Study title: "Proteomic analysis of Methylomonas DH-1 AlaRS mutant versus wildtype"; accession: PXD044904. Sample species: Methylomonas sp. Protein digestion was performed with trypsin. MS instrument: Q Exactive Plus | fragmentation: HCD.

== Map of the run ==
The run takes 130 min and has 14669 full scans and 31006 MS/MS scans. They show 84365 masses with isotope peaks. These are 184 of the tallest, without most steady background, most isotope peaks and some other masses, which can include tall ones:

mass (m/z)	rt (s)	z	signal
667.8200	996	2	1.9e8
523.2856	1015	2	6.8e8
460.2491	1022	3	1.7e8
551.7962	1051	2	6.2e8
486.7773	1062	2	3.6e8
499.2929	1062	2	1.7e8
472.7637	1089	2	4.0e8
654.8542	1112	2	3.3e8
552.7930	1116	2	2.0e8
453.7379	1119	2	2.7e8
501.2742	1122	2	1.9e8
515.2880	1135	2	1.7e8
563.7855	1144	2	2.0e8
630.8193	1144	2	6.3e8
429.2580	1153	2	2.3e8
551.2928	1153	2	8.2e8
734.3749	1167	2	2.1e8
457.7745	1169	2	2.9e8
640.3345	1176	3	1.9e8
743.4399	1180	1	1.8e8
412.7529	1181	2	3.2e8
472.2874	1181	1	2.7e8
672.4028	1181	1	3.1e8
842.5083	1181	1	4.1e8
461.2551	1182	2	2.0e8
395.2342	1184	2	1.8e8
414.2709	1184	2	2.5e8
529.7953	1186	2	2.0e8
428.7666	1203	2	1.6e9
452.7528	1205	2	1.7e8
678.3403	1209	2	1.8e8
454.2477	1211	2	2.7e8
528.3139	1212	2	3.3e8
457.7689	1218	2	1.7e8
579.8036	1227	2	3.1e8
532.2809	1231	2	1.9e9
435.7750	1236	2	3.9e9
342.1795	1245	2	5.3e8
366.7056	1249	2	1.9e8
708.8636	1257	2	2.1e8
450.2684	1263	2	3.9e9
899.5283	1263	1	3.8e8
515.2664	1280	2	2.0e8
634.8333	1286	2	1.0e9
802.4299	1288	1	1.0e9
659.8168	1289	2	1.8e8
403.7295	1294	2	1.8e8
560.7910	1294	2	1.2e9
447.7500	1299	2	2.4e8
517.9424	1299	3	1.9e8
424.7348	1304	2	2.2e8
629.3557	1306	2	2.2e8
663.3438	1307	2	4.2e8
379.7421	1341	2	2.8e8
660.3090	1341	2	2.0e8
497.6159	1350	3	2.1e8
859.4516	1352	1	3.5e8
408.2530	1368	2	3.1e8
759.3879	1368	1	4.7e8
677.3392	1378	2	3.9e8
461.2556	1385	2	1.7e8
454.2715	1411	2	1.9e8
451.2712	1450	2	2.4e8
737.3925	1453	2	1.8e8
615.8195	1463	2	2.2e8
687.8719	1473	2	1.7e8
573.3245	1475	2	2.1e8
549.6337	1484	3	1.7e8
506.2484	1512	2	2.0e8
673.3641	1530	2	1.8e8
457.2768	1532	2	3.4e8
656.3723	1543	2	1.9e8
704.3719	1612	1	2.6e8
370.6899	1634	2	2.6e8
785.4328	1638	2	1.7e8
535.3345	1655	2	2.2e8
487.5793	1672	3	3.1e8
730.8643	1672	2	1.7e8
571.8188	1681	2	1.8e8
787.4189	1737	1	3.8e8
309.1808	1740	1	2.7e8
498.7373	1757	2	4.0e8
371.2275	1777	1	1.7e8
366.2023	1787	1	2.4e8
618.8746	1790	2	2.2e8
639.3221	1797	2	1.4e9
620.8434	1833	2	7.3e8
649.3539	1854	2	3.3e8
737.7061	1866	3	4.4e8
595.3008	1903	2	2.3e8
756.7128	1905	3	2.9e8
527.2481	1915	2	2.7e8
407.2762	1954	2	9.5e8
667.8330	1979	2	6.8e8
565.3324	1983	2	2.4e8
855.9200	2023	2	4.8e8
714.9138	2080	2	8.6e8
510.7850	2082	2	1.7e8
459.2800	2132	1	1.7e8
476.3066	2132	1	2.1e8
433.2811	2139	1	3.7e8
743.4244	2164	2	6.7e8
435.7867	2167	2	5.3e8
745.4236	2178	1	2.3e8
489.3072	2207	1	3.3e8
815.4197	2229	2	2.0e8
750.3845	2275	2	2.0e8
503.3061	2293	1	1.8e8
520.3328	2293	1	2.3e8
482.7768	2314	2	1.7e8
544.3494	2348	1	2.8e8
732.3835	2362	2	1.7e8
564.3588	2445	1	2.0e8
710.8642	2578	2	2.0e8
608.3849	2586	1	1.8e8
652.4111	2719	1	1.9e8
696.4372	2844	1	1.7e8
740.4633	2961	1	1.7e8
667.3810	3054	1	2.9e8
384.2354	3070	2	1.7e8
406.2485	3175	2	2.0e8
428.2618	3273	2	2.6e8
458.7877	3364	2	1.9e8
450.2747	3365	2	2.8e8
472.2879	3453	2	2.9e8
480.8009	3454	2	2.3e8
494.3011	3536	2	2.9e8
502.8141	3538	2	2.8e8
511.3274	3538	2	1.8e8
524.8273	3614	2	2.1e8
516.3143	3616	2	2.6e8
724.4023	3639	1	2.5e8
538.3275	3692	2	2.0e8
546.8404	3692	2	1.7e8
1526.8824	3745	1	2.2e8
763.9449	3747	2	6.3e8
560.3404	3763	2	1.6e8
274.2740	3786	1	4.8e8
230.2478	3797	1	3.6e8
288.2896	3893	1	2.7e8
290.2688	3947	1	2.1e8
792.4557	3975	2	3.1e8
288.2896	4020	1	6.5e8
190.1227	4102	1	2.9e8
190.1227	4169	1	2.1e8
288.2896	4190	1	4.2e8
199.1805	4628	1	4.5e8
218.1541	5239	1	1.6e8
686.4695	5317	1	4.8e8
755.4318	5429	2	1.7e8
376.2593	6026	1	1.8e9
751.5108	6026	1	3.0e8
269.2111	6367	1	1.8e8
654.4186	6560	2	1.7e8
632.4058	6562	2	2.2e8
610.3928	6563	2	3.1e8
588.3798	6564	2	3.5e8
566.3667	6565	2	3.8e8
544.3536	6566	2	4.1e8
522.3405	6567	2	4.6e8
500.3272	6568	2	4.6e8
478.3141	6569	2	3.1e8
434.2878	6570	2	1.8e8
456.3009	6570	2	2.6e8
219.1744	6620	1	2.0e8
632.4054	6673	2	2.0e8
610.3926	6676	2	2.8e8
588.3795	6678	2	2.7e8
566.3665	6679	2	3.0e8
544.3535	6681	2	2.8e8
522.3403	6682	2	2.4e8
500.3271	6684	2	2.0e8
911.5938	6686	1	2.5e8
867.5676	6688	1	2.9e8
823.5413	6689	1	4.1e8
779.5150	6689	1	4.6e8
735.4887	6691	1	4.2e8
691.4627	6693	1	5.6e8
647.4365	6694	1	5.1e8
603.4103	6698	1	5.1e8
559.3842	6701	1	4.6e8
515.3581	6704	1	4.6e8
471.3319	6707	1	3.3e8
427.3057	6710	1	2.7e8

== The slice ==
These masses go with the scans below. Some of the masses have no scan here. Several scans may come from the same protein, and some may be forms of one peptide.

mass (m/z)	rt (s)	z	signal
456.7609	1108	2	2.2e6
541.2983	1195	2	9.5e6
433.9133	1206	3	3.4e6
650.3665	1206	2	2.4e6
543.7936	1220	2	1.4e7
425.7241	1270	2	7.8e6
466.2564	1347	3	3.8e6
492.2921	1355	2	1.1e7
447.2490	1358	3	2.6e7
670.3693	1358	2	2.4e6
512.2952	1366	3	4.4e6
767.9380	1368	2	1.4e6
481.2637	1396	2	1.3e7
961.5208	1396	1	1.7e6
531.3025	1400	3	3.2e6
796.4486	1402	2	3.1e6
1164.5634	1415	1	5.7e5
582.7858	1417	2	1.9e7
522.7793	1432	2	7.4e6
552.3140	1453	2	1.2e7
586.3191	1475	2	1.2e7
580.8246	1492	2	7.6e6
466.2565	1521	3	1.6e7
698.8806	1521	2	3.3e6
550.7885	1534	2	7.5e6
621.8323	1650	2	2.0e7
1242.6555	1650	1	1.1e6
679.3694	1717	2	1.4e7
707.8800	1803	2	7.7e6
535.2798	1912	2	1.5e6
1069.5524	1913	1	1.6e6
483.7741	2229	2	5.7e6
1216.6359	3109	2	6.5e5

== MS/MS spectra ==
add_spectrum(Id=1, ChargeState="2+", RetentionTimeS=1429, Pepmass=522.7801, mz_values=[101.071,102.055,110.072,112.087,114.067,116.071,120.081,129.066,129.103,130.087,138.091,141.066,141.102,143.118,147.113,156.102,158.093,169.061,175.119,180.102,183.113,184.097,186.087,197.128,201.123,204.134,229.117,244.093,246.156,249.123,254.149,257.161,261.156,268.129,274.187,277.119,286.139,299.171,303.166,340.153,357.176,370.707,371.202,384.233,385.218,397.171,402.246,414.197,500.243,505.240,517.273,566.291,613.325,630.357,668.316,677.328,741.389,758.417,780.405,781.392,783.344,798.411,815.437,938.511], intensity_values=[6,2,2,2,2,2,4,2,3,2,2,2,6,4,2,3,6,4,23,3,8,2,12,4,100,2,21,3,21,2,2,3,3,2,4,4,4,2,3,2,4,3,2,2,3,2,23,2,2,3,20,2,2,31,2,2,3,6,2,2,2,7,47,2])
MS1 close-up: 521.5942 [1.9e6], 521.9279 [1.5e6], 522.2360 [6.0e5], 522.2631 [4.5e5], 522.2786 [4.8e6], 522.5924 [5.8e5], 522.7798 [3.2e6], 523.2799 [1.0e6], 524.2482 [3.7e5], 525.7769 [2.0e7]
Fragment assignments:
Q immonium: 101.071
R-NH3 immonium: 112.087
y1-NH3+: 158.093
y1+: 175.119
internal GQ: 186.087
a2+: 201.123
b2+: 229.117
internal DQ: 244.093
y2-NH3+: 257.161
b3-H2O+: 268.129
y2+: 274.187
b3+: 286.139
internal LGQ: 299.171
internal QLD: 357.176
y6-H2O++: 370.707
y6-NH3++: 371.202
y3-H2O+: 384.233
y3-NH3+: 385.218
b4-NH3+: 397.171
y3+: 402.246
b4+: 414.197
y4-NH3+: 500.243
y4+: 517.273
y5-NH3+: 613.325
y5+: 630.357
y6-NH3+: 741.389
y6+: 758.417
y7-NH3+: 798.411
y7+: 815.437
Call: DLGQLDQVR as its M+1 isotope, probability 99%

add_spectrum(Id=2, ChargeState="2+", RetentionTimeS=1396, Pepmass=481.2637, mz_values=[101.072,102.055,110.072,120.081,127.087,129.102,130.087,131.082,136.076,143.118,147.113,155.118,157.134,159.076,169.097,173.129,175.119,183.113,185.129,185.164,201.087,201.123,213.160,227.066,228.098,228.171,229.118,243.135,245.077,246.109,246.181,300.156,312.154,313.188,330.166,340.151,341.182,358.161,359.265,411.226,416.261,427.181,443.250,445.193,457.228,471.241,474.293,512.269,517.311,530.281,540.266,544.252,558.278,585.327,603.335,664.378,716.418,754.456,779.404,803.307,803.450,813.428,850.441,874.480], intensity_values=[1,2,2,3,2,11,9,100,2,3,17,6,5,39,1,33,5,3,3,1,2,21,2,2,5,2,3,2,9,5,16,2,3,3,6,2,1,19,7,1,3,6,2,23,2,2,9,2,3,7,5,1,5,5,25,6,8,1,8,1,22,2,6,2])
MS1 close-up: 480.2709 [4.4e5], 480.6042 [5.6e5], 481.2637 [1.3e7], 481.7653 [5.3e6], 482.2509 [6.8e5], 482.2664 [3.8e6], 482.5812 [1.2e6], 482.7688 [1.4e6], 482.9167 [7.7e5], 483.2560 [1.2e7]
Fragment assignments:
E immonium: 102.055
y1-H2O+: 129.102
y1-NH3+: 130.087
a2+: 131.082
y1+: 147.113
b2+: 159.076
internal SI-CO: 173.129
internal SI-H2O: 183.113
internal IV-CO: 185.164
internal SI: 201.123
internal IV: 213.160
internal ED-H2O: 227.066
b3-H2O+: 228.098
y2-H2O+: 228.171
internal DI: 229.118
internal IE: 243.135
internal ED: 245.077
b3+: 246.109
y2+: 246.181
internal SIE-H2O: 312.154
internal SIE: 330.166
internal IED-H2O: 340.151
b4-H2O+: 341.182
internal IED: 358.161
y3+: 359.265
internal SIED: 445.193
internal EDIV: 457.228
internal IEDI: 471.241
y4+: 474.293
y5-H2O+: 585.327
y5+: 603.335
y6+: 716.418
y7+: 803.450
y8+: 874.480
Call: SASIEDIVK, probability 99%

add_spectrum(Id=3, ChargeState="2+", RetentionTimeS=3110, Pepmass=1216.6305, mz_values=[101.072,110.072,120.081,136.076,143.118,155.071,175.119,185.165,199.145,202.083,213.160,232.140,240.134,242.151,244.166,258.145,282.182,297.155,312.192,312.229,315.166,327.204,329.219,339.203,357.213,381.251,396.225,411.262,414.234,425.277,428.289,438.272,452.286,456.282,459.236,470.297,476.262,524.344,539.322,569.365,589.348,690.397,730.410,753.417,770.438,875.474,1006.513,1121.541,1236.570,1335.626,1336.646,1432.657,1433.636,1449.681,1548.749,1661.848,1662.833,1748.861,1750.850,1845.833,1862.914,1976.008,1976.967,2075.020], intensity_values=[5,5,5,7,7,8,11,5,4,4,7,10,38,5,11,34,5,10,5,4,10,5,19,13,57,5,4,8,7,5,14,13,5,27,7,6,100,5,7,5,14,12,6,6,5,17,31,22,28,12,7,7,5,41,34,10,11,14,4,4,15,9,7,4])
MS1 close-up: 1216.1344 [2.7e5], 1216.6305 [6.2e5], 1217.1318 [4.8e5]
Fragment assignments:
Q immonium: 101.072
F immonium: 120.081
y1+: 175.119
internal LV-CO: 185.165
internal VV: 199.145
internal NS: 202.083
internal LV: 213.160
y2+: 232.140
b3-H2O+: 240.134
b3+: 258.145
internal INS-H2O: 297.155
internal TLP: 312.192
internal LVV: 312.229
internal INS: 315.166
internal VIN: 327.204
a4+: 329.219
b4-H2O+: 339.203
b4+: 357.213
internal VINS: 414.234
a5+: 428.289
b5-H2O+: 438.272
b5+: 456.282
y4-NH3+: 459.236
y4+: 476.262
b6+: 569.365
y5+: 589.348
y6+: 690.397
b8-NH3+: 753.417
b8+: 770.438
y8+: 875.474
y9+: 1006.513
y10+: 1121.541
y11+: 1236.570
y12+: 1335.626
y13-NH3+: 1432.657
y13+: 1449.681
y14+: 1548.749
y15+: 1661.848
y16+: 1748.861
y17+: 1862.914
y18+: 1976.008
Call: GSLVVINSLVNVDDMGQTLPFGR as its M+1 isotope, probability 85%

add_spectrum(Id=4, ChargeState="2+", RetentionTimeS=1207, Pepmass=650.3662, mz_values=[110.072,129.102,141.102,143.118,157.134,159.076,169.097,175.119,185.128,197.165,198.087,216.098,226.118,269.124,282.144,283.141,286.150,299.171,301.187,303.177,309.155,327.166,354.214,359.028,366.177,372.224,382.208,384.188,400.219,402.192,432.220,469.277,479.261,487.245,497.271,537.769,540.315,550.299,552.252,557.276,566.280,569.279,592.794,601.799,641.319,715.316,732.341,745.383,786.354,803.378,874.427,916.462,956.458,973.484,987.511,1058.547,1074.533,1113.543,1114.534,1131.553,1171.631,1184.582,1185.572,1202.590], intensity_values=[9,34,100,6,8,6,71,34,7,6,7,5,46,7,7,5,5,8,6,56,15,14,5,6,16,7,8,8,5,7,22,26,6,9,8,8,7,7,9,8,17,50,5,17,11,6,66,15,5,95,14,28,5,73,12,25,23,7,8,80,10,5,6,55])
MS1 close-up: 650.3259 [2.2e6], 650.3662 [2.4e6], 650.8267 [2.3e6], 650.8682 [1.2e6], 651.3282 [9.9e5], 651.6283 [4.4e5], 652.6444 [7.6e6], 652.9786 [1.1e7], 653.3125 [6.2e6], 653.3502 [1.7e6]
Fragment assignments:
y1+: 175.119
y7+: 745.383
y8+: 874.427
y9+: 987.511
y10+: 1058.547
y11+: 1171.631
Call: KLALEGEELAAR, probability 90%

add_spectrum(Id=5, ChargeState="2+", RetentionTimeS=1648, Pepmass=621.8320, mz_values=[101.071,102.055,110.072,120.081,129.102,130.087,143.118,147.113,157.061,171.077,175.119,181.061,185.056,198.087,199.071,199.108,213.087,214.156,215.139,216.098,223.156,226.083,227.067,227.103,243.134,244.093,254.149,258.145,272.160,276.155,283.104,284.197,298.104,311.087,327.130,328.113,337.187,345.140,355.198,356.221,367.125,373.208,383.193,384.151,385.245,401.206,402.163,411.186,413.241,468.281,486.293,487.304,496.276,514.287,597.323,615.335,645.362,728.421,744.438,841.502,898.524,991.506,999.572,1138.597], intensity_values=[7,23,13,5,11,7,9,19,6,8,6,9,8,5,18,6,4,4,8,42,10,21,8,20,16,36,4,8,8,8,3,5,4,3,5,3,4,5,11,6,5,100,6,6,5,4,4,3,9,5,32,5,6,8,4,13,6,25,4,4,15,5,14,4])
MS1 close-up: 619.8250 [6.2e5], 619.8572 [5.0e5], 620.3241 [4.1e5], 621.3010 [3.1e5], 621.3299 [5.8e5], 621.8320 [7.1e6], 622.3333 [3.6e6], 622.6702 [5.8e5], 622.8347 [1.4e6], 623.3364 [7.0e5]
Fragment assignments:
E immonium: 102.055
y1-H2O+: 129.102
y1-NH3+: 130.087
y1+: 147.113
internal PE-CO: 199.108
internal LE-CO: 215.139
a2+: 216.098
b2-H2O+: 226.083
b2-NH3+: 227.067
internal PE: 227.103
internal LE: 243.134
b2+: 244.093
internal TGI-H2O: 254.149
y2-H2O+: 258.145
internal TGI: 272.160
y2+: 276.155
internal GIL: 284.197
b3-H2O+: 327.130
b3-NH3+: 328.113
b3+: 345.140
y3-H2O+: 355.198
internal ILE: 356.221
y3+: 373.208
b4-H2O+: 384.151
internal TGIL: 385.245
internal ETGI: 401.206
b4+: 402.163
internal GILE: 413.241
y4-H2O+: 468.281
y4+: 486.293
y5-H2O+: 597.323
y5+: 615.335
y6+: 728.421
y7+: 841.502
y8+: 898.524
y9+: 999.572
Call: NETGILELPEK, probability 99%

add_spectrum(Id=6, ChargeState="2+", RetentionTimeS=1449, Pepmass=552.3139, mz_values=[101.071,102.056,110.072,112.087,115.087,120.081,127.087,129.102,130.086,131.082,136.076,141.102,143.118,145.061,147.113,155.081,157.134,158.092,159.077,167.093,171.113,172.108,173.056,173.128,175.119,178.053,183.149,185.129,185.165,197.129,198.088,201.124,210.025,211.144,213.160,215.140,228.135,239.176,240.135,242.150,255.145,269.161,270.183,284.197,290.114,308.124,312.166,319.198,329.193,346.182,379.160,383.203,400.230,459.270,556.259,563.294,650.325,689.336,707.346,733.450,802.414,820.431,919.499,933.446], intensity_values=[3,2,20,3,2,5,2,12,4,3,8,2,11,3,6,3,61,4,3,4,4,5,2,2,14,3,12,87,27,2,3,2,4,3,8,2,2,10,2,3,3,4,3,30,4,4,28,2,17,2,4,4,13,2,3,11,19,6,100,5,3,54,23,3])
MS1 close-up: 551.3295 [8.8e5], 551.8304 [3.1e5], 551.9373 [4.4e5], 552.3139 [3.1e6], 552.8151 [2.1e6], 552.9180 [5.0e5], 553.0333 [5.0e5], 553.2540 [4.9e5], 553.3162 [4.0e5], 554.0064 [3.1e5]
Fragment assignments:
R-NH3 immonium: 112.087
internal PG-CO: 127.087
Y immonium: 136.076
internal IG-CO: 143.118
internal GS: 145.061
internal PG: 155.081
a2+: 157.134
y1-NH3+: 158.092
internal IG: 171.113
y1+: 175.119
b2+: 185.129
internal IV-CO: 185.165
internal IV: 213.160
internal VIG: 270.183
b3+: 284.197
internal GSY-H2O: 290.114
internal GSY: 308.124
y3-NH3+: 312.166
y3+: 329.193
internal GSYA: 379.160
y4-NH3+: 383.203
y4+: 400.230
y5+: 563.294
y6+: 650.325
y7-H2O+: 689.336
y7+: 707.346
y8-H2O+: 802.414
y8+: 820.431
y9+: 919.499
Call: AIVIGSYAPGR, probability 99%

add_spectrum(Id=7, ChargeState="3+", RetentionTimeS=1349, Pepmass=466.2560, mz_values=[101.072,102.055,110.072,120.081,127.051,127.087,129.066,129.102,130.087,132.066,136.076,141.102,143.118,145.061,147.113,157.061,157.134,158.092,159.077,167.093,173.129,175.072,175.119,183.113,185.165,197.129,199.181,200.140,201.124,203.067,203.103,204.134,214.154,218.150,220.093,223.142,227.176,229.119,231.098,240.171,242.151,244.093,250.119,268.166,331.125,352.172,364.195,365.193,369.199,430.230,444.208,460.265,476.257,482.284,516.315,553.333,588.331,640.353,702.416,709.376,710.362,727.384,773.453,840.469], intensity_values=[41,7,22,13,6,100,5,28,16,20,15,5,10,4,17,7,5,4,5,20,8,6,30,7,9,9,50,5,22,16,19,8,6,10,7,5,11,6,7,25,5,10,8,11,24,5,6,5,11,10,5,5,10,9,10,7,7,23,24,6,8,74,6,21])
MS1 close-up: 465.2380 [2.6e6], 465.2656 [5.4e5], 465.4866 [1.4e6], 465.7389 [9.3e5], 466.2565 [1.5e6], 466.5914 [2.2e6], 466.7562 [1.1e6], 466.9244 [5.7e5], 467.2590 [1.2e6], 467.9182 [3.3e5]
Fragment assignments:
Q immonium: 101.072
H immonium: 110.072
y1-NH3+: 158.092
y1+: 175.119
a2+: 199.181
b2+: 227.176
internal SDQ: 331.125
y2-NH3+: 352.172
y6++: 364.195
y2+: 369.199
internal ISDQ: 444.208
y8-NH3++: 476.257
y3+: 482.284
y5+: 640.353
y6-H2O+: 709.376
y6-NH3+: 710.362
y6+: 727.384
y7+: 840.469
Call: IISDQISSALH[+57.0215]R, probability 90%

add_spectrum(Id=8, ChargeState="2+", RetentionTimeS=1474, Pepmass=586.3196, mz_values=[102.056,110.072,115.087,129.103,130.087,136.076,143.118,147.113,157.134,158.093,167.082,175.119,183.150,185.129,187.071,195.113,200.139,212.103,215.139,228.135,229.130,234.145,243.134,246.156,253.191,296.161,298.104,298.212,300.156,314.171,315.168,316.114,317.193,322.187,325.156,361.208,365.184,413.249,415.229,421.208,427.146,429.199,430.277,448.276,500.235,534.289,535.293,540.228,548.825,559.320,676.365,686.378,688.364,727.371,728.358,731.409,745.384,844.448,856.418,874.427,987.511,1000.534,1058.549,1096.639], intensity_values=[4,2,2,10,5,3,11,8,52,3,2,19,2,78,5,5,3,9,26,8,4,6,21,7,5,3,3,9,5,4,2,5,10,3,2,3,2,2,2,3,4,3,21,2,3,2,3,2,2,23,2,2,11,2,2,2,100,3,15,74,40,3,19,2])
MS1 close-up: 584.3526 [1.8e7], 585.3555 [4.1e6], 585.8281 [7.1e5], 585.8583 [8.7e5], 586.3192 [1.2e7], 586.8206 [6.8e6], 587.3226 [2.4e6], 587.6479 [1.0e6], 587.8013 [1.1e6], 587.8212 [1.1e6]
Against scan 4, the neutral mass is about 128.09 Da lighter. Recurring here: that scan's y1+, y7+, y8+, y9+ and y10+.
Fragment assignments:
E immonium: 102.056
a2+: 157.134
y1-NH3+: 158.093
y1+: 175.119
b2+: 185.129
internal EG: 187.071
internal LE-CO: 215.139
y2-NH3+: 229.130
internal LE: 243.134
y2+: 246.156
internal ALE-H2O: 296.161
internal EGE-H2O: 298.104
b3+: 298.212
internal LEG: 300.156
internal ALE: 314.171
internal EGE: 316.114
y3+: 317.193
y4-NH3+: 413.249
internal LEGE: 429.199
y4+: 430.277
y5+: 559.320
y6+: 688.364
y7-H2O+: 727.371
y7-NH3+: 728.358
y7+: 745.384
y8-H2O+: 856.418
y8+: 874.427
y9+: 987.511
y10+: 1058.549
Call: LALEGEELAAR, probability 99%

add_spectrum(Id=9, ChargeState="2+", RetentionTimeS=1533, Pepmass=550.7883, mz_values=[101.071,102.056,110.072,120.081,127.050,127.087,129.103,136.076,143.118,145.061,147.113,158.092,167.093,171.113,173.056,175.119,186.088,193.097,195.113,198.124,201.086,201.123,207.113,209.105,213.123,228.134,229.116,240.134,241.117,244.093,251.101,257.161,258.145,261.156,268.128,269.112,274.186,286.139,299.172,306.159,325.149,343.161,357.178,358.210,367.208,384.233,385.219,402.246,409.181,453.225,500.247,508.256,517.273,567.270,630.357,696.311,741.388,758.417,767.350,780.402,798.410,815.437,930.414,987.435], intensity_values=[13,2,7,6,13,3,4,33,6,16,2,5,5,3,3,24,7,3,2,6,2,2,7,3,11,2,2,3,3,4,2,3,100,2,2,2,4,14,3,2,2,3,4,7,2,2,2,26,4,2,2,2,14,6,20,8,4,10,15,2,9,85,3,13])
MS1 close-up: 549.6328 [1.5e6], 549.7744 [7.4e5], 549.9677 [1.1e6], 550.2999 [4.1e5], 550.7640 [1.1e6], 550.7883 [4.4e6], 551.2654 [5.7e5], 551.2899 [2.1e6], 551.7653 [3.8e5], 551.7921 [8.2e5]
Fragment assignments:
Q immonium: 101.071
internal LG-CO: 143.118
a1+: 145.061
y1-NH3+: 158.092
internal LG: 171.113
b1+: 173.056
y1+: 175.119
internal GQ: 186.088
internal LD-CO: 201.123
internal QV: 228.134
internal LD: 229.116
internal DQ: 244.093
y2-NH3+: 257.161
a2+: 258.145
b2-H2O+: 268.128
y2+: 274.186
b2+: 286.139
internal LGQ: 299.172
b3-H2O+: 325.149
b3+: 343.161
internal QLD: 357.178
y3-H2O+: 384.233
y3-NH3+: 385.219
y3+: 402.246
y4-NH3+: 500.247
y4+: 517.273
y5+: 630.357
y6-NH3+: 741.388
y6+: 758.417
y7-NH3+: 798.410
y7+: 815.437
Call: [+57.0215]-DLGQLDQVR, probability 70% or D[+57.0215]LGQLDQVR, probability 15%
These differ only in where the modification sits.

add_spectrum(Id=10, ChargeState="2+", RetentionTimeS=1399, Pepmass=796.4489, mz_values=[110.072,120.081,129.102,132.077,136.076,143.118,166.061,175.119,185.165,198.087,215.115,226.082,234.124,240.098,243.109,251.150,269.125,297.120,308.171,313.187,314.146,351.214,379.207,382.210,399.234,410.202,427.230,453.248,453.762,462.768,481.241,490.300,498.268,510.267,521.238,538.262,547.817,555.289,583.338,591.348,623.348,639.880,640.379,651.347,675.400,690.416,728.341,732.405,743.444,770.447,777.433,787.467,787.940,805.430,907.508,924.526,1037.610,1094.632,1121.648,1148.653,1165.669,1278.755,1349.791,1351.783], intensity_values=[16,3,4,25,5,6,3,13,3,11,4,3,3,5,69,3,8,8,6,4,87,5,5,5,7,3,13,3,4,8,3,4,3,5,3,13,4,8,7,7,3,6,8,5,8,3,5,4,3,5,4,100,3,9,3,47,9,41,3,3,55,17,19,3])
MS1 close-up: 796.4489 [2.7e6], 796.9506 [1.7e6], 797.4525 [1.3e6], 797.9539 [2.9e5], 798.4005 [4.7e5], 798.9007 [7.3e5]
Fragment assignments:
H immonium: 110.072
y1+: 175.119
a2+: 215.115
b2-NH3+: 226.082
b2+: 243.109
internal LH: 251.150
b3-NH3+: 297.120
internal GLH: 308.171
internal QAI: 313.187
b3+: 314.146
internal AGLH: 379.207
a4+: 399.234
b4-NH3+: 410.202
b4+: 427.230
y8-H2O++: 453.762
y8++: 462.768
b5-NH3+: 481.241
y4+: 490.300
b5+: 498.268
b6-NH3+: 538.262
y10++: 547.817
b6+: 555.289
y11++: 583.338
y5+: 591.348
y12++: 639.880
y12++ iso1: 640.379
b7-NH3+: 651.347
y13++: 675.400
y6+: 690.416
y7-NH3+: 770.447
a8+: 777.433
y7+: 787.467
p-NH3++: 787.940
b8+: 805.430
y8-NH3+: 907.508
y8+: 924.526
y9+: 1037.610
y10+: 1094.632
y11-NH3+: 1148.653
y11+: 1165.669
y12+: 1278.755
y13+: 1349.791
Call: [+57.0215]-GQAIAGLHPVTTTLR, probability 30%

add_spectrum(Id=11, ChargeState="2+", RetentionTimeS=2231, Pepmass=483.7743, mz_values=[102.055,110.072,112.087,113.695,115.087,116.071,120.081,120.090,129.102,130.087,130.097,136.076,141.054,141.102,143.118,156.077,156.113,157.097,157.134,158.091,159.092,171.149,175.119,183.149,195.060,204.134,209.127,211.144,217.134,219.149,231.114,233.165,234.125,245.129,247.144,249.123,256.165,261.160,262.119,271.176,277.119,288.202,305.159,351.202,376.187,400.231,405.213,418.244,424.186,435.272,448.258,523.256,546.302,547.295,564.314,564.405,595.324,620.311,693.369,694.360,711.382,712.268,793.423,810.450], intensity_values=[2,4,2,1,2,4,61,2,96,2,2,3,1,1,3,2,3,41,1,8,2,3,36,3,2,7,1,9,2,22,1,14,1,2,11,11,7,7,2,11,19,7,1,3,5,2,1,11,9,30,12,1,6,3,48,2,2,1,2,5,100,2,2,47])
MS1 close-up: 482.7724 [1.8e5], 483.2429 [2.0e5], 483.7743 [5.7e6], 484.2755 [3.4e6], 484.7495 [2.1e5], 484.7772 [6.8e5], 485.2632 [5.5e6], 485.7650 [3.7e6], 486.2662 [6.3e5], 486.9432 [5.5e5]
Fragment assignments:
E immonium: 102.055
R-NH3 immonium: 112.087
F immonium: 120.081
a2+: 129.102
b2+: 157.097
y1-NH3+: 158.091
y1+: 175.119
internal VF-CO: 219.149
internal FL-CO: 233.165
internal VF: 247.144
internal FE-CO: 249.123
b3+: 256.165
internal FL: 261.160
y2-NH3+: 271.176
internal FE: 277.119
y2+: 288.202
internal VFE: 376.187
y3-NH3+: 418.244
internal FEF: 424.186
y3+: 435.272
internal VFEF: 523.256
y4-H2O+: 546.302
y4+: 564.314
y5-H2O+: 693.369
y5-NH3+: 694.360
y5+: 711.382
y6-NH3+: 793.423
y6+: 810.450
Call: GVVFEFLR, probability 99%

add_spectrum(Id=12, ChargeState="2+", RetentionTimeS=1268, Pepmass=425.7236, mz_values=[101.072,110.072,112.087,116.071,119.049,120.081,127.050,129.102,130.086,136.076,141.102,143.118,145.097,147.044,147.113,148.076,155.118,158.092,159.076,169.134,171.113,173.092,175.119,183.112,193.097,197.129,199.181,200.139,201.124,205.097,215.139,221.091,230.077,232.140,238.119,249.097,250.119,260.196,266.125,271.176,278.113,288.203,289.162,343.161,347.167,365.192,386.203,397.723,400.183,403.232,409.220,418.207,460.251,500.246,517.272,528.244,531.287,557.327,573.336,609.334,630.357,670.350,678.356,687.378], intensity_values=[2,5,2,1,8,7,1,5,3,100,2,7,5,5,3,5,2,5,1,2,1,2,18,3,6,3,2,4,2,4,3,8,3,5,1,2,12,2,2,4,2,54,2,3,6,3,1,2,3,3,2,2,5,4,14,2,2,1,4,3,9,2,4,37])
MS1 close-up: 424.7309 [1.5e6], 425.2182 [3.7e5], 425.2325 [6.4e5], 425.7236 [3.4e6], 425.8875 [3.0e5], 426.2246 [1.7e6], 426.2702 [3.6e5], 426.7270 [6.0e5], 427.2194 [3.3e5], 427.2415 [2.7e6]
Fragment assignments:
R-NH3 immonium: 112.087
Y immonium: 136.076
internal GI-CO: 143.118
y1-NH3+: 158.092
internal GI: 171.113
y1+: 175.119
a2+: 193.097
b2+: 221.091
internal ND: 230.077
y2-NH3+: 271.176
y2+: 288.203
internal IND: 343.161
y3-NH3+: 386.203
internal GIND: 400.183
y3+: 403.232
y4-NH3+: 500.246
y4+: 517.272
y5+: 630.357
y6-NH3+: 670.350
y6+: 687.378
Call: YGINDLR, probability 99%

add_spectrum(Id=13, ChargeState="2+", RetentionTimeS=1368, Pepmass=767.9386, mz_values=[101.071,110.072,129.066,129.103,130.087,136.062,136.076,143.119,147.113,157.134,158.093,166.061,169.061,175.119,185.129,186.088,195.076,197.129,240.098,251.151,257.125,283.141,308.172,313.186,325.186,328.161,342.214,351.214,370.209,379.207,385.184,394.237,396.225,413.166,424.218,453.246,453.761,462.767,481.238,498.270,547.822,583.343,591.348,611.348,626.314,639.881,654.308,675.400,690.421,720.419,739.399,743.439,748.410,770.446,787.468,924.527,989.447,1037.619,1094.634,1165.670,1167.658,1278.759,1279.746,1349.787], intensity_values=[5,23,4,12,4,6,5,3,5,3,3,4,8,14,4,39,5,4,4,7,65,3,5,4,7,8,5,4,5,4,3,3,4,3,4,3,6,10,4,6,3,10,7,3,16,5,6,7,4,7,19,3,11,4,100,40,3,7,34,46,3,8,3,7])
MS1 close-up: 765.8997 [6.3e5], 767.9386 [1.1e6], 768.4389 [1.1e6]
Fragment assignments:
Q immonium: 101.071
H immonium: 110.072
internal AG: 129.066
internal AI-CO: 157.134
a2+: 158.093
b2-NH3+: 169.061
y1+: 175.119
internal AI: 185.129
b2+: 186.088
internal PV: 197.129
b3-NH3+: 240.098
internal LH: 251.151
b3+: 257.125
internal GLH: 308.172
internal QAI: 313.186
a4+: 342.214
b4+: 370.209
internal AGLH: 379.207
y7++: 394.237
b5-NH3+: 424.218
y8-H2O++: 453.761
y8++: 462.767
b6-NH3+: 481.238
b6+: 498.270
y10++: 547.822
y11++: 583.343
y5+: 591.348
b7+: 611.348
y12++: 639.881
y13++: 675.400
y6+: 690.421
a8+: 720.419
b8+: 748.410
y7-NH3+: 770.446
y7+: 787.468
y8+: 924.527
y9+: 1037.619
y10+: 1094.634
y11+: 1165.670
y12+: 1278.759
y13+: 1349.787
Call: GQAIAGLHPVTTTLR, probability 99%

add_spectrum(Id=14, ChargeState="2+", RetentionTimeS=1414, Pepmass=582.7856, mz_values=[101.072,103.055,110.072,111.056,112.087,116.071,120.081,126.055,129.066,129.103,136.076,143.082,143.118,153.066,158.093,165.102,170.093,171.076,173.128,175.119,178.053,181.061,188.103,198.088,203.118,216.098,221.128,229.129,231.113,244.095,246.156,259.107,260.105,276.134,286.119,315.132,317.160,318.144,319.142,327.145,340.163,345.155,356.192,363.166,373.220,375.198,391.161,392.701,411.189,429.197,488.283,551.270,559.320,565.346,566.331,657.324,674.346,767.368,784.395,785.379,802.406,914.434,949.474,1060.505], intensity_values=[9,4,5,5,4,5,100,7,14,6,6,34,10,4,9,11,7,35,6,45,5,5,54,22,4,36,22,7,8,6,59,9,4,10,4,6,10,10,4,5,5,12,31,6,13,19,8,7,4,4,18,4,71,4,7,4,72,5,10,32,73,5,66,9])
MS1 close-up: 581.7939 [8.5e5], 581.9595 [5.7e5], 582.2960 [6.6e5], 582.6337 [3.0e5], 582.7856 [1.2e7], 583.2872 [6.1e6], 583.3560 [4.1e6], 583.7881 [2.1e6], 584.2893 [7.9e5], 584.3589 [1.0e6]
Fragment assignments:
Q immonium: 101.072
R-NH3 immonium: 112.087
F immonium: 120.081
y1-NH3+: 158.093
y1+: 175.119
a2+: 188.103
b2-H2O+: 198.088
b2+: 216.098
y2-NH3+: 229.129
internal QD: 244.095
y2+: 246.156
internal FQ: 276.134
internal QDA: 315.132
b3-H2O+: 345.155
b3+: 363.166
y3+: 375.198
internal FQD: 391.161
y7-H2O++: 392.701
internal DALE: 429.197
y4+: 488.283
y5+: 559.320
y6-NH3+: 657.324
y6+: 674.346
y7-H2O+: 784.395
y7-NH3+: 785.379
y7+: 802.406
y8+: 949.474
Call: NTFQDALEAR, probability 99%

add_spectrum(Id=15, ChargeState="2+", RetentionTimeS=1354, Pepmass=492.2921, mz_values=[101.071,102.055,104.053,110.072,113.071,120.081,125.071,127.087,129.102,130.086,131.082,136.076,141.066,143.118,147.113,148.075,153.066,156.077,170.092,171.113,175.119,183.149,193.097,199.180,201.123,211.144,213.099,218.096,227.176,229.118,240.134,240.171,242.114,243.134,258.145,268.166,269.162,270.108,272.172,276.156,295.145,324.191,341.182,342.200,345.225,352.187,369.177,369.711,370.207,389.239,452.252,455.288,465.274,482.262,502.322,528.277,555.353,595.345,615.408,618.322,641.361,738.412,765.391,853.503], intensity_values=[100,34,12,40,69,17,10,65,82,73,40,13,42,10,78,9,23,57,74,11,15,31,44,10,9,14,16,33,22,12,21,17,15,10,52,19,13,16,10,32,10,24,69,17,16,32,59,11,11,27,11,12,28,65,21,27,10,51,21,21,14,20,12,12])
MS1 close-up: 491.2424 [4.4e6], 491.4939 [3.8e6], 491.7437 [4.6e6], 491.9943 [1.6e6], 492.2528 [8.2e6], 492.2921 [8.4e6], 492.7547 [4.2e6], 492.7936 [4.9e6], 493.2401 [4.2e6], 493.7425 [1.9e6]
Fragment assignments:
Q immonium: 101.071
E immonium: 102.055
y1-H2O+: 129.102
y1-NH3+: 130.086
y1+: 147.113
b2-H2O+: 193.097
y2-H2O+: 258.145
y2+: 276.156
y3+: 389.239
b5+: 482.262
y4+: 502.322
y5-H2O+: 555.353
b6+: 595.345
Call: [-17.0265]-QVSIAILEK, probability 50%

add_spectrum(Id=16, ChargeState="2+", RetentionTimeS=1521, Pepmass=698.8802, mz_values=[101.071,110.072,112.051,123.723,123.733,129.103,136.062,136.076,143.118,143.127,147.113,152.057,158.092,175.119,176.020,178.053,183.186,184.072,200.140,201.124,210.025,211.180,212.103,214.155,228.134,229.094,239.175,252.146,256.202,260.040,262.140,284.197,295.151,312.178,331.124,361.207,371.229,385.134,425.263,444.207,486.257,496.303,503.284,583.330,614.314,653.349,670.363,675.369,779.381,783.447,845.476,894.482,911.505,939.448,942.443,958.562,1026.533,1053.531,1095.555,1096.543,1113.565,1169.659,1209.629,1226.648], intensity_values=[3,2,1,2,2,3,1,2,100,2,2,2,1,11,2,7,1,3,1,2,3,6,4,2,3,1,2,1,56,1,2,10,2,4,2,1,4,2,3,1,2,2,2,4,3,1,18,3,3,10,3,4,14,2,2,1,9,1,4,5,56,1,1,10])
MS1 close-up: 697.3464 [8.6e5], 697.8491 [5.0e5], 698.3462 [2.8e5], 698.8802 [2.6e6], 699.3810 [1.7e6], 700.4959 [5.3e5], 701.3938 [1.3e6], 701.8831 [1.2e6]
Fragment assignments:
Q immonium: 101.071
H immonium: 110.072
a1+: 143.118
y1-NH3+: 158.092
y1+: 175.119
internal IS: 201.124
a2+: 256.202
b2+: 284.197
y2-NH3+: 295.151
y2+: 312.178
internal SDQ: 331.124
b3+: 371.229
y3+: 425.263
internal ISDQ: 444.207
b4+: 486.257
y4+: 496.303
y5+: 583.330
b5+: 614.314
y6+: 670.363
y7+: 783.447
y8-NH3+: 894.482
y8+: 911.505
y9+: 1026.533
y10-H2O+: 1095.555
y10-NH3+: 1096.543
y10+: 1113.565
y11-NH3+: 1209.629
y11+: 1226.648
Call: [+57.0215]-IISDQISSALHR, probability 85%

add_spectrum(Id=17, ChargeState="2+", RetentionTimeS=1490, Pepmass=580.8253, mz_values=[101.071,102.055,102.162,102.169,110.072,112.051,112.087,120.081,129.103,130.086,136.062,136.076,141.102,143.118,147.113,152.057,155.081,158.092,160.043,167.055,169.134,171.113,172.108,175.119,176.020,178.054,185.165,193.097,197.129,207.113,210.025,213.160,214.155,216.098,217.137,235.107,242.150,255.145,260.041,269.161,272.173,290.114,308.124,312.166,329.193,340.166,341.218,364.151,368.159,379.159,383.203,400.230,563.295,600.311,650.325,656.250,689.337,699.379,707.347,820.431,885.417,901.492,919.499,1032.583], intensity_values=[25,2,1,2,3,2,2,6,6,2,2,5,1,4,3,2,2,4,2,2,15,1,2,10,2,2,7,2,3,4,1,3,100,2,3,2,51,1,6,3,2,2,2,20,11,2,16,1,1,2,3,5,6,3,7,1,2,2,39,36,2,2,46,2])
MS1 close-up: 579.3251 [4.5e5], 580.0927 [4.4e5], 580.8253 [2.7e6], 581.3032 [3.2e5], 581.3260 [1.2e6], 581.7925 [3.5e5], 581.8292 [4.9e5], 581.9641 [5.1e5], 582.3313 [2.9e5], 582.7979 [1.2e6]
Compared with scan 6, this peptide measures about 57.02 Da heavier. The peaks in common include scan 6's y1+, y3+, y4+, y5+, y6+, y7+, y8+ and y9+. Moved by the same mass: that scan's b2+ to 242.150, b3+ to 341.218.
Fragment assignments:
a1+: 101.071
R-NH3 immonium: 112.087
Y immonium: 136.076
internal IG-CO: 143.118
internal PG: 155.081
y1-NH3+: 158.092
internal IG: 171.113
y1+: 175.119
internal IV-CO: 185.165
internal YA-CO: 207.113
internal IV: 213.160
a2+: 214.155
internal YA: 235.107
b2+: 242.150
internal GSY-H2O: 290.114
internal GSY: 308.124
y3-NH3+: 312.166
y3+: 329.193
b3+: 341.218
internal GSYA: 379.159
y4-NH3+: 383.203
y4+: 400.230
y5+: 563.295
y6+: 650.325
y7-H2O+: 689.337
y7+: 707.347
y8+: 820.431
y9-H2O+: 901.492
y9+: 919.499
y10+: 1032.583
Call: [+57.0215]-AIVIGSYAPGR, probability 80%

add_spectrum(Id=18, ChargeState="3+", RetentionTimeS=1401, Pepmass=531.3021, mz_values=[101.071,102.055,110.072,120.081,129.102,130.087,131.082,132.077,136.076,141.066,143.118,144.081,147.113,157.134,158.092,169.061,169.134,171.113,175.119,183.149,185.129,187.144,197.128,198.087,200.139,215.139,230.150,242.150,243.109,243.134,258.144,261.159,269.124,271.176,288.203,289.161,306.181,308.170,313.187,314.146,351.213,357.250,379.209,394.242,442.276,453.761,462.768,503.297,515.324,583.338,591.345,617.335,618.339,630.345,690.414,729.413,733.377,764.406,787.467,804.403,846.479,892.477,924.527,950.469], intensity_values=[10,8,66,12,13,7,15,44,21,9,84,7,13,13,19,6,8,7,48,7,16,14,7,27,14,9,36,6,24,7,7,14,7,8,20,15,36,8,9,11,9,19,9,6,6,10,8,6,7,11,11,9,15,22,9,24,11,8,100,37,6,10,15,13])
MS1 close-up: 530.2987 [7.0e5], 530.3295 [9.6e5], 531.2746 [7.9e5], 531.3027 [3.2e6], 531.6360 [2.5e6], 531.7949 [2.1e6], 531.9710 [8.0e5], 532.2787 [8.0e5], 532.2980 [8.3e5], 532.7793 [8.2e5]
Relative to scan 13, this peptide measures about 57.02 Da heavier. Recurring here: scan 13's y1+, y5+, y6+, y7+, y8+, y8++ and y11++. Shifted by that mass: scan 13's b2+ to 243.109, b3+ to 314.146.
Fragment assignments:
Q immonium: 101.071
H immonium: 110.072
y1-NH3+: 158.092
y1+: 175.119
internal IAG: 242.150
b2+: 243.109
y2-NH3+: 271.176
y2+: 288.203
internal GLH: 308.170
internal QAI: 313.187
b3+: 314.146
internal AGLH: 379.209
y8-H2O++: 453.761
y8++: 462.768
y11++: 583.338
y5+: 591.345
y6+: 690.414
y7+: 787.467
y8+: 924.527
Call: [+57.0215]-GQAIAGLHPVTTTLR, probability 75%

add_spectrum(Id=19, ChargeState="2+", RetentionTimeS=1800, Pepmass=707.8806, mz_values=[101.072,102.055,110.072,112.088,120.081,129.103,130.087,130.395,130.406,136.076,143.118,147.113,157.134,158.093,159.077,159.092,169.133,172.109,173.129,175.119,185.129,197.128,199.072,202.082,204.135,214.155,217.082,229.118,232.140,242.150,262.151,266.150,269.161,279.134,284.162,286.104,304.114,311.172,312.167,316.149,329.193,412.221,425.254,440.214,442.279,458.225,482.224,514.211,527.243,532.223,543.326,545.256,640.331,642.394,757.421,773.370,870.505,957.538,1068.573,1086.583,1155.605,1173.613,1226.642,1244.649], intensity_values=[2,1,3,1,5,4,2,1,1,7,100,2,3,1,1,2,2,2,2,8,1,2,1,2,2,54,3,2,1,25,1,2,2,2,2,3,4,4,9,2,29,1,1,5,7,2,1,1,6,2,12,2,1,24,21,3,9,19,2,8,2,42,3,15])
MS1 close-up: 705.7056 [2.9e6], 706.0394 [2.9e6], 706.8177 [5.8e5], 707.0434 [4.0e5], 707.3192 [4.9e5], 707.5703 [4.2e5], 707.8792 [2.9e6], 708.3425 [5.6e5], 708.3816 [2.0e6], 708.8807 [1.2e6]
Fragment assignments:
E immonium: 102.055
R-NH3 immonium: 112.088
a1+: 143.118
y1-NH3+: 158.093
internal AS: 159.077
y1+: 175.119
internal SE-H2O: 199.072
a2+: 214.155
internal SE: 217.082
internal ID: 229.118
y2+: 232.140
b2+: 242.150
internal SES-H2O: 286.104
internal SES: 304.114
b3-H2O+: 311.172
y3-NH3+: 312.167
internal SID: 316.149
y3+: 329.193
y4-NH3+: 425.254
b4-H2O+: 440.214
y4+: 442.279
b4+: 458.225
b5-H2O+: 527.243
y5+: 543.326
b5+: 545.256
b6-H2O+: 640.331
y6+: 642.394
y7+: 757.421
b7+: 773.370
y8+: 870.505
y9+: 957.538
y11-H2O+: 1155.605
y11+: 1173.613
y12-H2O+: 1226.642
y12+: 1244.649
Call: [+57.0215]-LASESIDVTLPGR, probability 80%

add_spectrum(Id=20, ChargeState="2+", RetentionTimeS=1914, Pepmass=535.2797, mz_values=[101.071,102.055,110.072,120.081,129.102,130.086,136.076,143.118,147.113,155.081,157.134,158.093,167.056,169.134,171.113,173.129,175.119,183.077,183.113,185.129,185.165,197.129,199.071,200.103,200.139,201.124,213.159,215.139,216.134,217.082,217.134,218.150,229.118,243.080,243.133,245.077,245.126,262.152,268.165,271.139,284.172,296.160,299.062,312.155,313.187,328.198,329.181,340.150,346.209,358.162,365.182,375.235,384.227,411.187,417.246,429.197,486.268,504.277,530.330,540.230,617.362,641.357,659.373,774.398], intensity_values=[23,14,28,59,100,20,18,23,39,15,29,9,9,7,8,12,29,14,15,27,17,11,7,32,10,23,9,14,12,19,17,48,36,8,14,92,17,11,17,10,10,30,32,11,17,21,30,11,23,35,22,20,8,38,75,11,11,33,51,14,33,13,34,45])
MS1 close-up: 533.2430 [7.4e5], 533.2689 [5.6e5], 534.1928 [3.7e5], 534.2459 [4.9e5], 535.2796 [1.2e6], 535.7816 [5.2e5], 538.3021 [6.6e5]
Fragment assignments:
Q immonium: 101.071
E immonium: 102.055
y1-H2O+: 129.102
y1-NH3+: 130.086
y1+: 147.113
a2+: 155.081
b2+: 183.077
y2-H2O+: 200.139
y2-NH3+: 201.124
y2+: 218.150
a3+: 268.165
internal AQA: 271.139
b3+: 296.160
internal LAQ: 313.187
y3-H2O+: 328.198
y3-NH3+: 329.181
internal LDE-H2O: 340.150
y3+: 346.209
internal LDE: 358.162
internal LAQA: 384.227
b4+: 411.187
y4+: 417.246
internal ALDE: 429.197
y5+: 530.330
b5+: 540.230
y6-H2O+: 641.357
y6+: 659.373
y7+: 774.398
Call: [-17.0265]-QALDELAQAK, probability 99%

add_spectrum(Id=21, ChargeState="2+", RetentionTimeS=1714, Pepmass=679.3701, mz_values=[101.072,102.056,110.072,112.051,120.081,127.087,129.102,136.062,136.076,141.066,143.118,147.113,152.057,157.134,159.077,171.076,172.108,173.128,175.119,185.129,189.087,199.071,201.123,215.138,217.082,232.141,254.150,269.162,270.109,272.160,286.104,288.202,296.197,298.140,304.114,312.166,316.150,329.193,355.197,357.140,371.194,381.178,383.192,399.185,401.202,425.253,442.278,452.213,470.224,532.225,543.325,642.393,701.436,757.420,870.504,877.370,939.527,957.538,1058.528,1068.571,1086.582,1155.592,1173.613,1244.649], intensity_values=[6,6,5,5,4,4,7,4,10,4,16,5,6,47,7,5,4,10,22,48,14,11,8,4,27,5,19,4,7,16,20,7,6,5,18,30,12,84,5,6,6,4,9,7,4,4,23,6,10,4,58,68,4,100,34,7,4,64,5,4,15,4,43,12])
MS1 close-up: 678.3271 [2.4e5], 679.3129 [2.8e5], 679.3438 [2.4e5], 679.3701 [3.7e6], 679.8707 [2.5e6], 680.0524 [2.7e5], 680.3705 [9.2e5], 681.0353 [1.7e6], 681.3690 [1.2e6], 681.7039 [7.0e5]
Fragment assignments:
E immonium: 102.056
internal AS-H2O: 141.066
a2+: 157.134
internal AS: 159.077
internal SI-CO: 173.128
y1+: 175.119
b2+: 185.129
internal SE-CO: 189.087
internal SE-H2O: 199.071
internal SI: 201.123
internal TL: 215.138
internal SE: 217.082
y2+: 232.141
b3-H2O+: 254.150
b3+: 272.160
internal SES-H2O: 286.104
internal SID-H2O: 298.140
internal SES: 304.114
y3-NH3+: 312.166
internal SID: 316.150
y3+: 329.193
b4-H2O+: 383.192
b4+: 401.202
y4-NH3+: 425.253
y4+: 442.278
b5-H2O+: 470.224
y5+: 543.325
y6+: 642.393
y7+: 757.420
y8+: 870.504
y9-H2O+: 939.527
y9+: 957.538
y10-H2O+: 1068.571
y10+: 1086.582
y11-H2O+: 1155.592
y11+: 1173.613
y12+: 1244.649
Call: LASESIDVTLPGR, probability 99%

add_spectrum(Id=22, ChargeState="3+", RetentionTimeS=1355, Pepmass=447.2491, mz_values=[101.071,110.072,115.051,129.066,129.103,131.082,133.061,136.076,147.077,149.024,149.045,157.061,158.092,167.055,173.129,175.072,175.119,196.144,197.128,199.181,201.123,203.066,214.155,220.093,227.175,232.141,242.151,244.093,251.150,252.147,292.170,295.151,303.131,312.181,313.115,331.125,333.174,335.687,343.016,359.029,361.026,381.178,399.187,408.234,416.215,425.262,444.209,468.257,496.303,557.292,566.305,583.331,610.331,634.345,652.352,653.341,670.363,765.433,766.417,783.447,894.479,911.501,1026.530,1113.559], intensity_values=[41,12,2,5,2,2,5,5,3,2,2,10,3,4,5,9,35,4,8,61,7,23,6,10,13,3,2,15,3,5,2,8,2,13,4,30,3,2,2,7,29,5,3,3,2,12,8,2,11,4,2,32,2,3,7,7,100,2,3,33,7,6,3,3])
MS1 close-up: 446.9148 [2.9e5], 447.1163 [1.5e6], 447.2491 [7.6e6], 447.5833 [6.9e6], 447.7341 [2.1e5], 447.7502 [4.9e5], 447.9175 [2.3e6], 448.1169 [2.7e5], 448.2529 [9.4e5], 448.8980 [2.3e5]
Relative to scan 16, this peptide measures about 57.02 Da lighter. Shared peaks include that scan's y3+, y4+, y5+, y6+, y7+, y8+, y9+ and y10+. Moved by the same mass: scan 16's b2+ to 227.175, b5+ to 557.292.
Fragment assignments:
Q immonium: 101.071
H immonium: 110.072
internal SS-CO: 147.077
internal SS-H2O: 157.061
y1-NH3+: 158.092
internal IS-CO: 173.129
internal SS: 175.072
y1+: 175.119
a2+: 199.181
internal IS: 201.123
internal SD: 203.066
internal QI-CO: 214.155
b2+: 227.175
internal QI: 242.151
internal DQ: 244.093
internal LH: 251.150
y5++: 292.170
y2-NH3+: 295.151
y2+: 312.181
internal SDQ-H2O: 313.115
internal SDQ: 331.125
y6++: 335.687
y3-NH3+: 408.234
internal QISS: 416.215
y3+: 425.262
internal ISDQ: 444.209
y4+: 496.303
b5+: 557.292
y5-NH3+: 566.305
y5+: 583.331
y6-H2O+: 652.352
b6-NH3+: 653.341
y6+: 670.363
y7-H2O+: 765.433
y7-NH3+: 766.417
y7+: 783.447
y8-NH3+: 894.479
y8+: 911.501
y9+: 1026.530
y10+: 1113.559
Call: IISDQISSALHR, probability 99%

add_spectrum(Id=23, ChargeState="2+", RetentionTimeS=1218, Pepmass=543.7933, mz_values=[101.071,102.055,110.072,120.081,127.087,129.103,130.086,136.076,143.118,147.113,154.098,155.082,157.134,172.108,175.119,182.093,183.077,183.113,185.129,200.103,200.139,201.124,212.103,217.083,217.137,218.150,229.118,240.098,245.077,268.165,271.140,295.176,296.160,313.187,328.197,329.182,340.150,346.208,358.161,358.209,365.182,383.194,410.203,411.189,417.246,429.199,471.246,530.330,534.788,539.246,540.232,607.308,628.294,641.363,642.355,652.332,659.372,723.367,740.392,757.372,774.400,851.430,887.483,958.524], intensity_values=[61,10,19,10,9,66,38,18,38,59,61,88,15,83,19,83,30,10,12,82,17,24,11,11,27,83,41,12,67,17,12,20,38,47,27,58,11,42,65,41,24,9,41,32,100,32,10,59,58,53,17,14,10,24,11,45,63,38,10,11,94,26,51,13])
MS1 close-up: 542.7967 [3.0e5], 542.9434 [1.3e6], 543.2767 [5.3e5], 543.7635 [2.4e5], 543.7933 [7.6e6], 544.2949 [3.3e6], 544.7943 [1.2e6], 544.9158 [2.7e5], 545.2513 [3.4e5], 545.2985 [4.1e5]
Compared with scan 20, this peptide measures about 17.03 Da heavier. Recurring here: that scan's y1+, y2+, y3+, y4+, y5+, y6+ and y7+. Moved by the same mass: that scan's b2+ to 200.103, b3+ to 313.187.
Fragment assignments:
a1+: 101.071
E immonium: 102.055
y1-H2O+: 129.103
y1-NH3+: 130.086
y1+: 147.113
internal AL-CO: 157.134
a2+: 172.108
b2-H2O+: 182.093
b2-NH3+: 183.077
internal AL: 185.129
b2+: 200.103
y2-H2O+: 200.139
y2-NH3+: 201.124
internal DE-CO: 217.083
y2+: 218.150
internal LD: 229.118
internal DE: 245.077
internal AQA: 271.140
b3-H2O+: 295.176
b3-NH3+: 296.160
b3+: 313.187
y3-H2O+: 328.197
y3-NH3+: 329.182
internal LDE-H2O: 340.150
y3+: 346.208
internal LDE: 358.161
b4-H2O+: 410.203
b4-NH3+: 411.189
y4+: 417.246
internal ALDE: 429.199
y9-NH3++: 471.246
y5+: 530.330
p-H2O++: 534.788
b5-H2O+: 539.246
b5-NH3+: 540.232
y6-H2O+: 641.363
b6-H2O+: 652.332
y6+: 659.372
b7-H2O+: 723.367
y7-NH3+: 757.372
y7+: 774.400
b8-H2O+: 851.430
y8+: 887.483
y9+: 958.524
Call: QALDELAQAK, probability 99%

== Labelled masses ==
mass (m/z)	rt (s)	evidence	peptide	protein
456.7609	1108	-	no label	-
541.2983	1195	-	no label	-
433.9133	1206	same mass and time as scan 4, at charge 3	KLALEGEELAAR	pheS
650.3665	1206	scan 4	KLALEGEELAAR	pheS
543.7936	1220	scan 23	QALDELAQAK	pheS
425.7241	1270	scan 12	YGINDLR	pheS
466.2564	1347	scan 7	IISDQISSALH[+57.0215]R	FlgO domain-containing protein (A0A177N9D4)
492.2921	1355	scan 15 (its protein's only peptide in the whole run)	[-17.0265]-QVSIAILEK (uncertain)	RRM domain-containing protein (A0A177MHI3), if the peptide is right (rests on one peptide)
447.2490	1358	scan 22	IISDQISSALHR	FlgO domain-containing protein (A0A177N9D4)
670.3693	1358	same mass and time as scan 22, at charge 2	IISDQISSALHR	FlgO domain-containing protein (A0A177N9D4)
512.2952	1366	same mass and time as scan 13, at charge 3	GQAIAGLHPVTTTLR	pheS
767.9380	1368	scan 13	GQAIAGLHPVTTTLR	pheS
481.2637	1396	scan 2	SASIEDIVK	pheS
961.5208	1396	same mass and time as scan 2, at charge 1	SASIEDIVK	pheS
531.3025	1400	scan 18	[+57.0215]-GQAIAGLHPVTTTLR (uncertain)	pheS, if the peptide is right
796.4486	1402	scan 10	[+57.0215]-GQAIAGLHPVTTTLR (only a guess)	pheS, if the peptide is right
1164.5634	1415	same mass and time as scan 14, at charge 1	NTFQDALEAR	pheS
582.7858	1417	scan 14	NTFQDALEAR	pheS
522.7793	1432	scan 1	DLGQLDQVR as its M+1 isotope	pheS
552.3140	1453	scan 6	AIVIGSYAPGR	FlgO domain-containing protein (A0A177N9D4)
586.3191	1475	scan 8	LALEGEELAAR	pheS
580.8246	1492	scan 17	[+57.0215]-AIVIGSYAPGR (uncertain)	FlgO domain-containing protein (A0A177N9D4), if the peptide is right
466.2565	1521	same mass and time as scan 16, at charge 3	[+57.0215]-IISDQISSALHR	FlgO domain-containing protein (A0A177N9D4)
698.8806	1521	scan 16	[+57.0215]-IISDQISSALHR	FlgO domain-containing protein (A0A177N9D4)
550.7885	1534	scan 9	[+57.0215]-DLGQLDQVR (site uncertain)	pheS
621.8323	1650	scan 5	NETGILELPEK	FlgO domain-containing protein (A0A177N9D4)
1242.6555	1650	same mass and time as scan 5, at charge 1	NETGILELPEK	FlgO domain-containing protein (A0A177N9D4)
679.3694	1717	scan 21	LASESIDVTLPGR	pheS
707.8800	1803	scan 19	[+57.0215]-LASESIDVTLPGR (uncertain)	pheS, if the peptide is right
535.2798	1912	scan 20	[-17.0265]-QALDELAQAK	pheS
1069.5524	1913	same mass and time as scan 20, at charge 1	[-17.0265]-QALDELAQAK	pheS
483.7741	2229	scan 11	GVVFEFLR	pheS
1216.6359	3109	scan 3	GSLVVINSLVNVDDMGQTLPFGR as its M+1 isotope	FlgO domain-containing protein (A0A177N9D4)

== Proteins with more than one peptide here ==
- Scans 1, 2, 4, 8, 9, 11, 12, 13, 14, 20, 21 and 23: 10 peptides of Phenylalanine--tRNA ligase alpha subunit (pheS, A0A291IIT3, Methylomonas koyamae). These scans cover residues 2-29, 66-115, 226-233 and 319-325 of its 339 residues. Scans 10, 18 and 19 may belong here too.
- Scans 3, 5, 6, 7, 16 and 22: 4 peptides of FlgO domain-containing protein (A1356_12130, A0A177N9D4, Methylomonas koyamae). These scans cover residues 57-91, 109-119 and 131-141 of its 183 residues. Scan 17 may belong here too.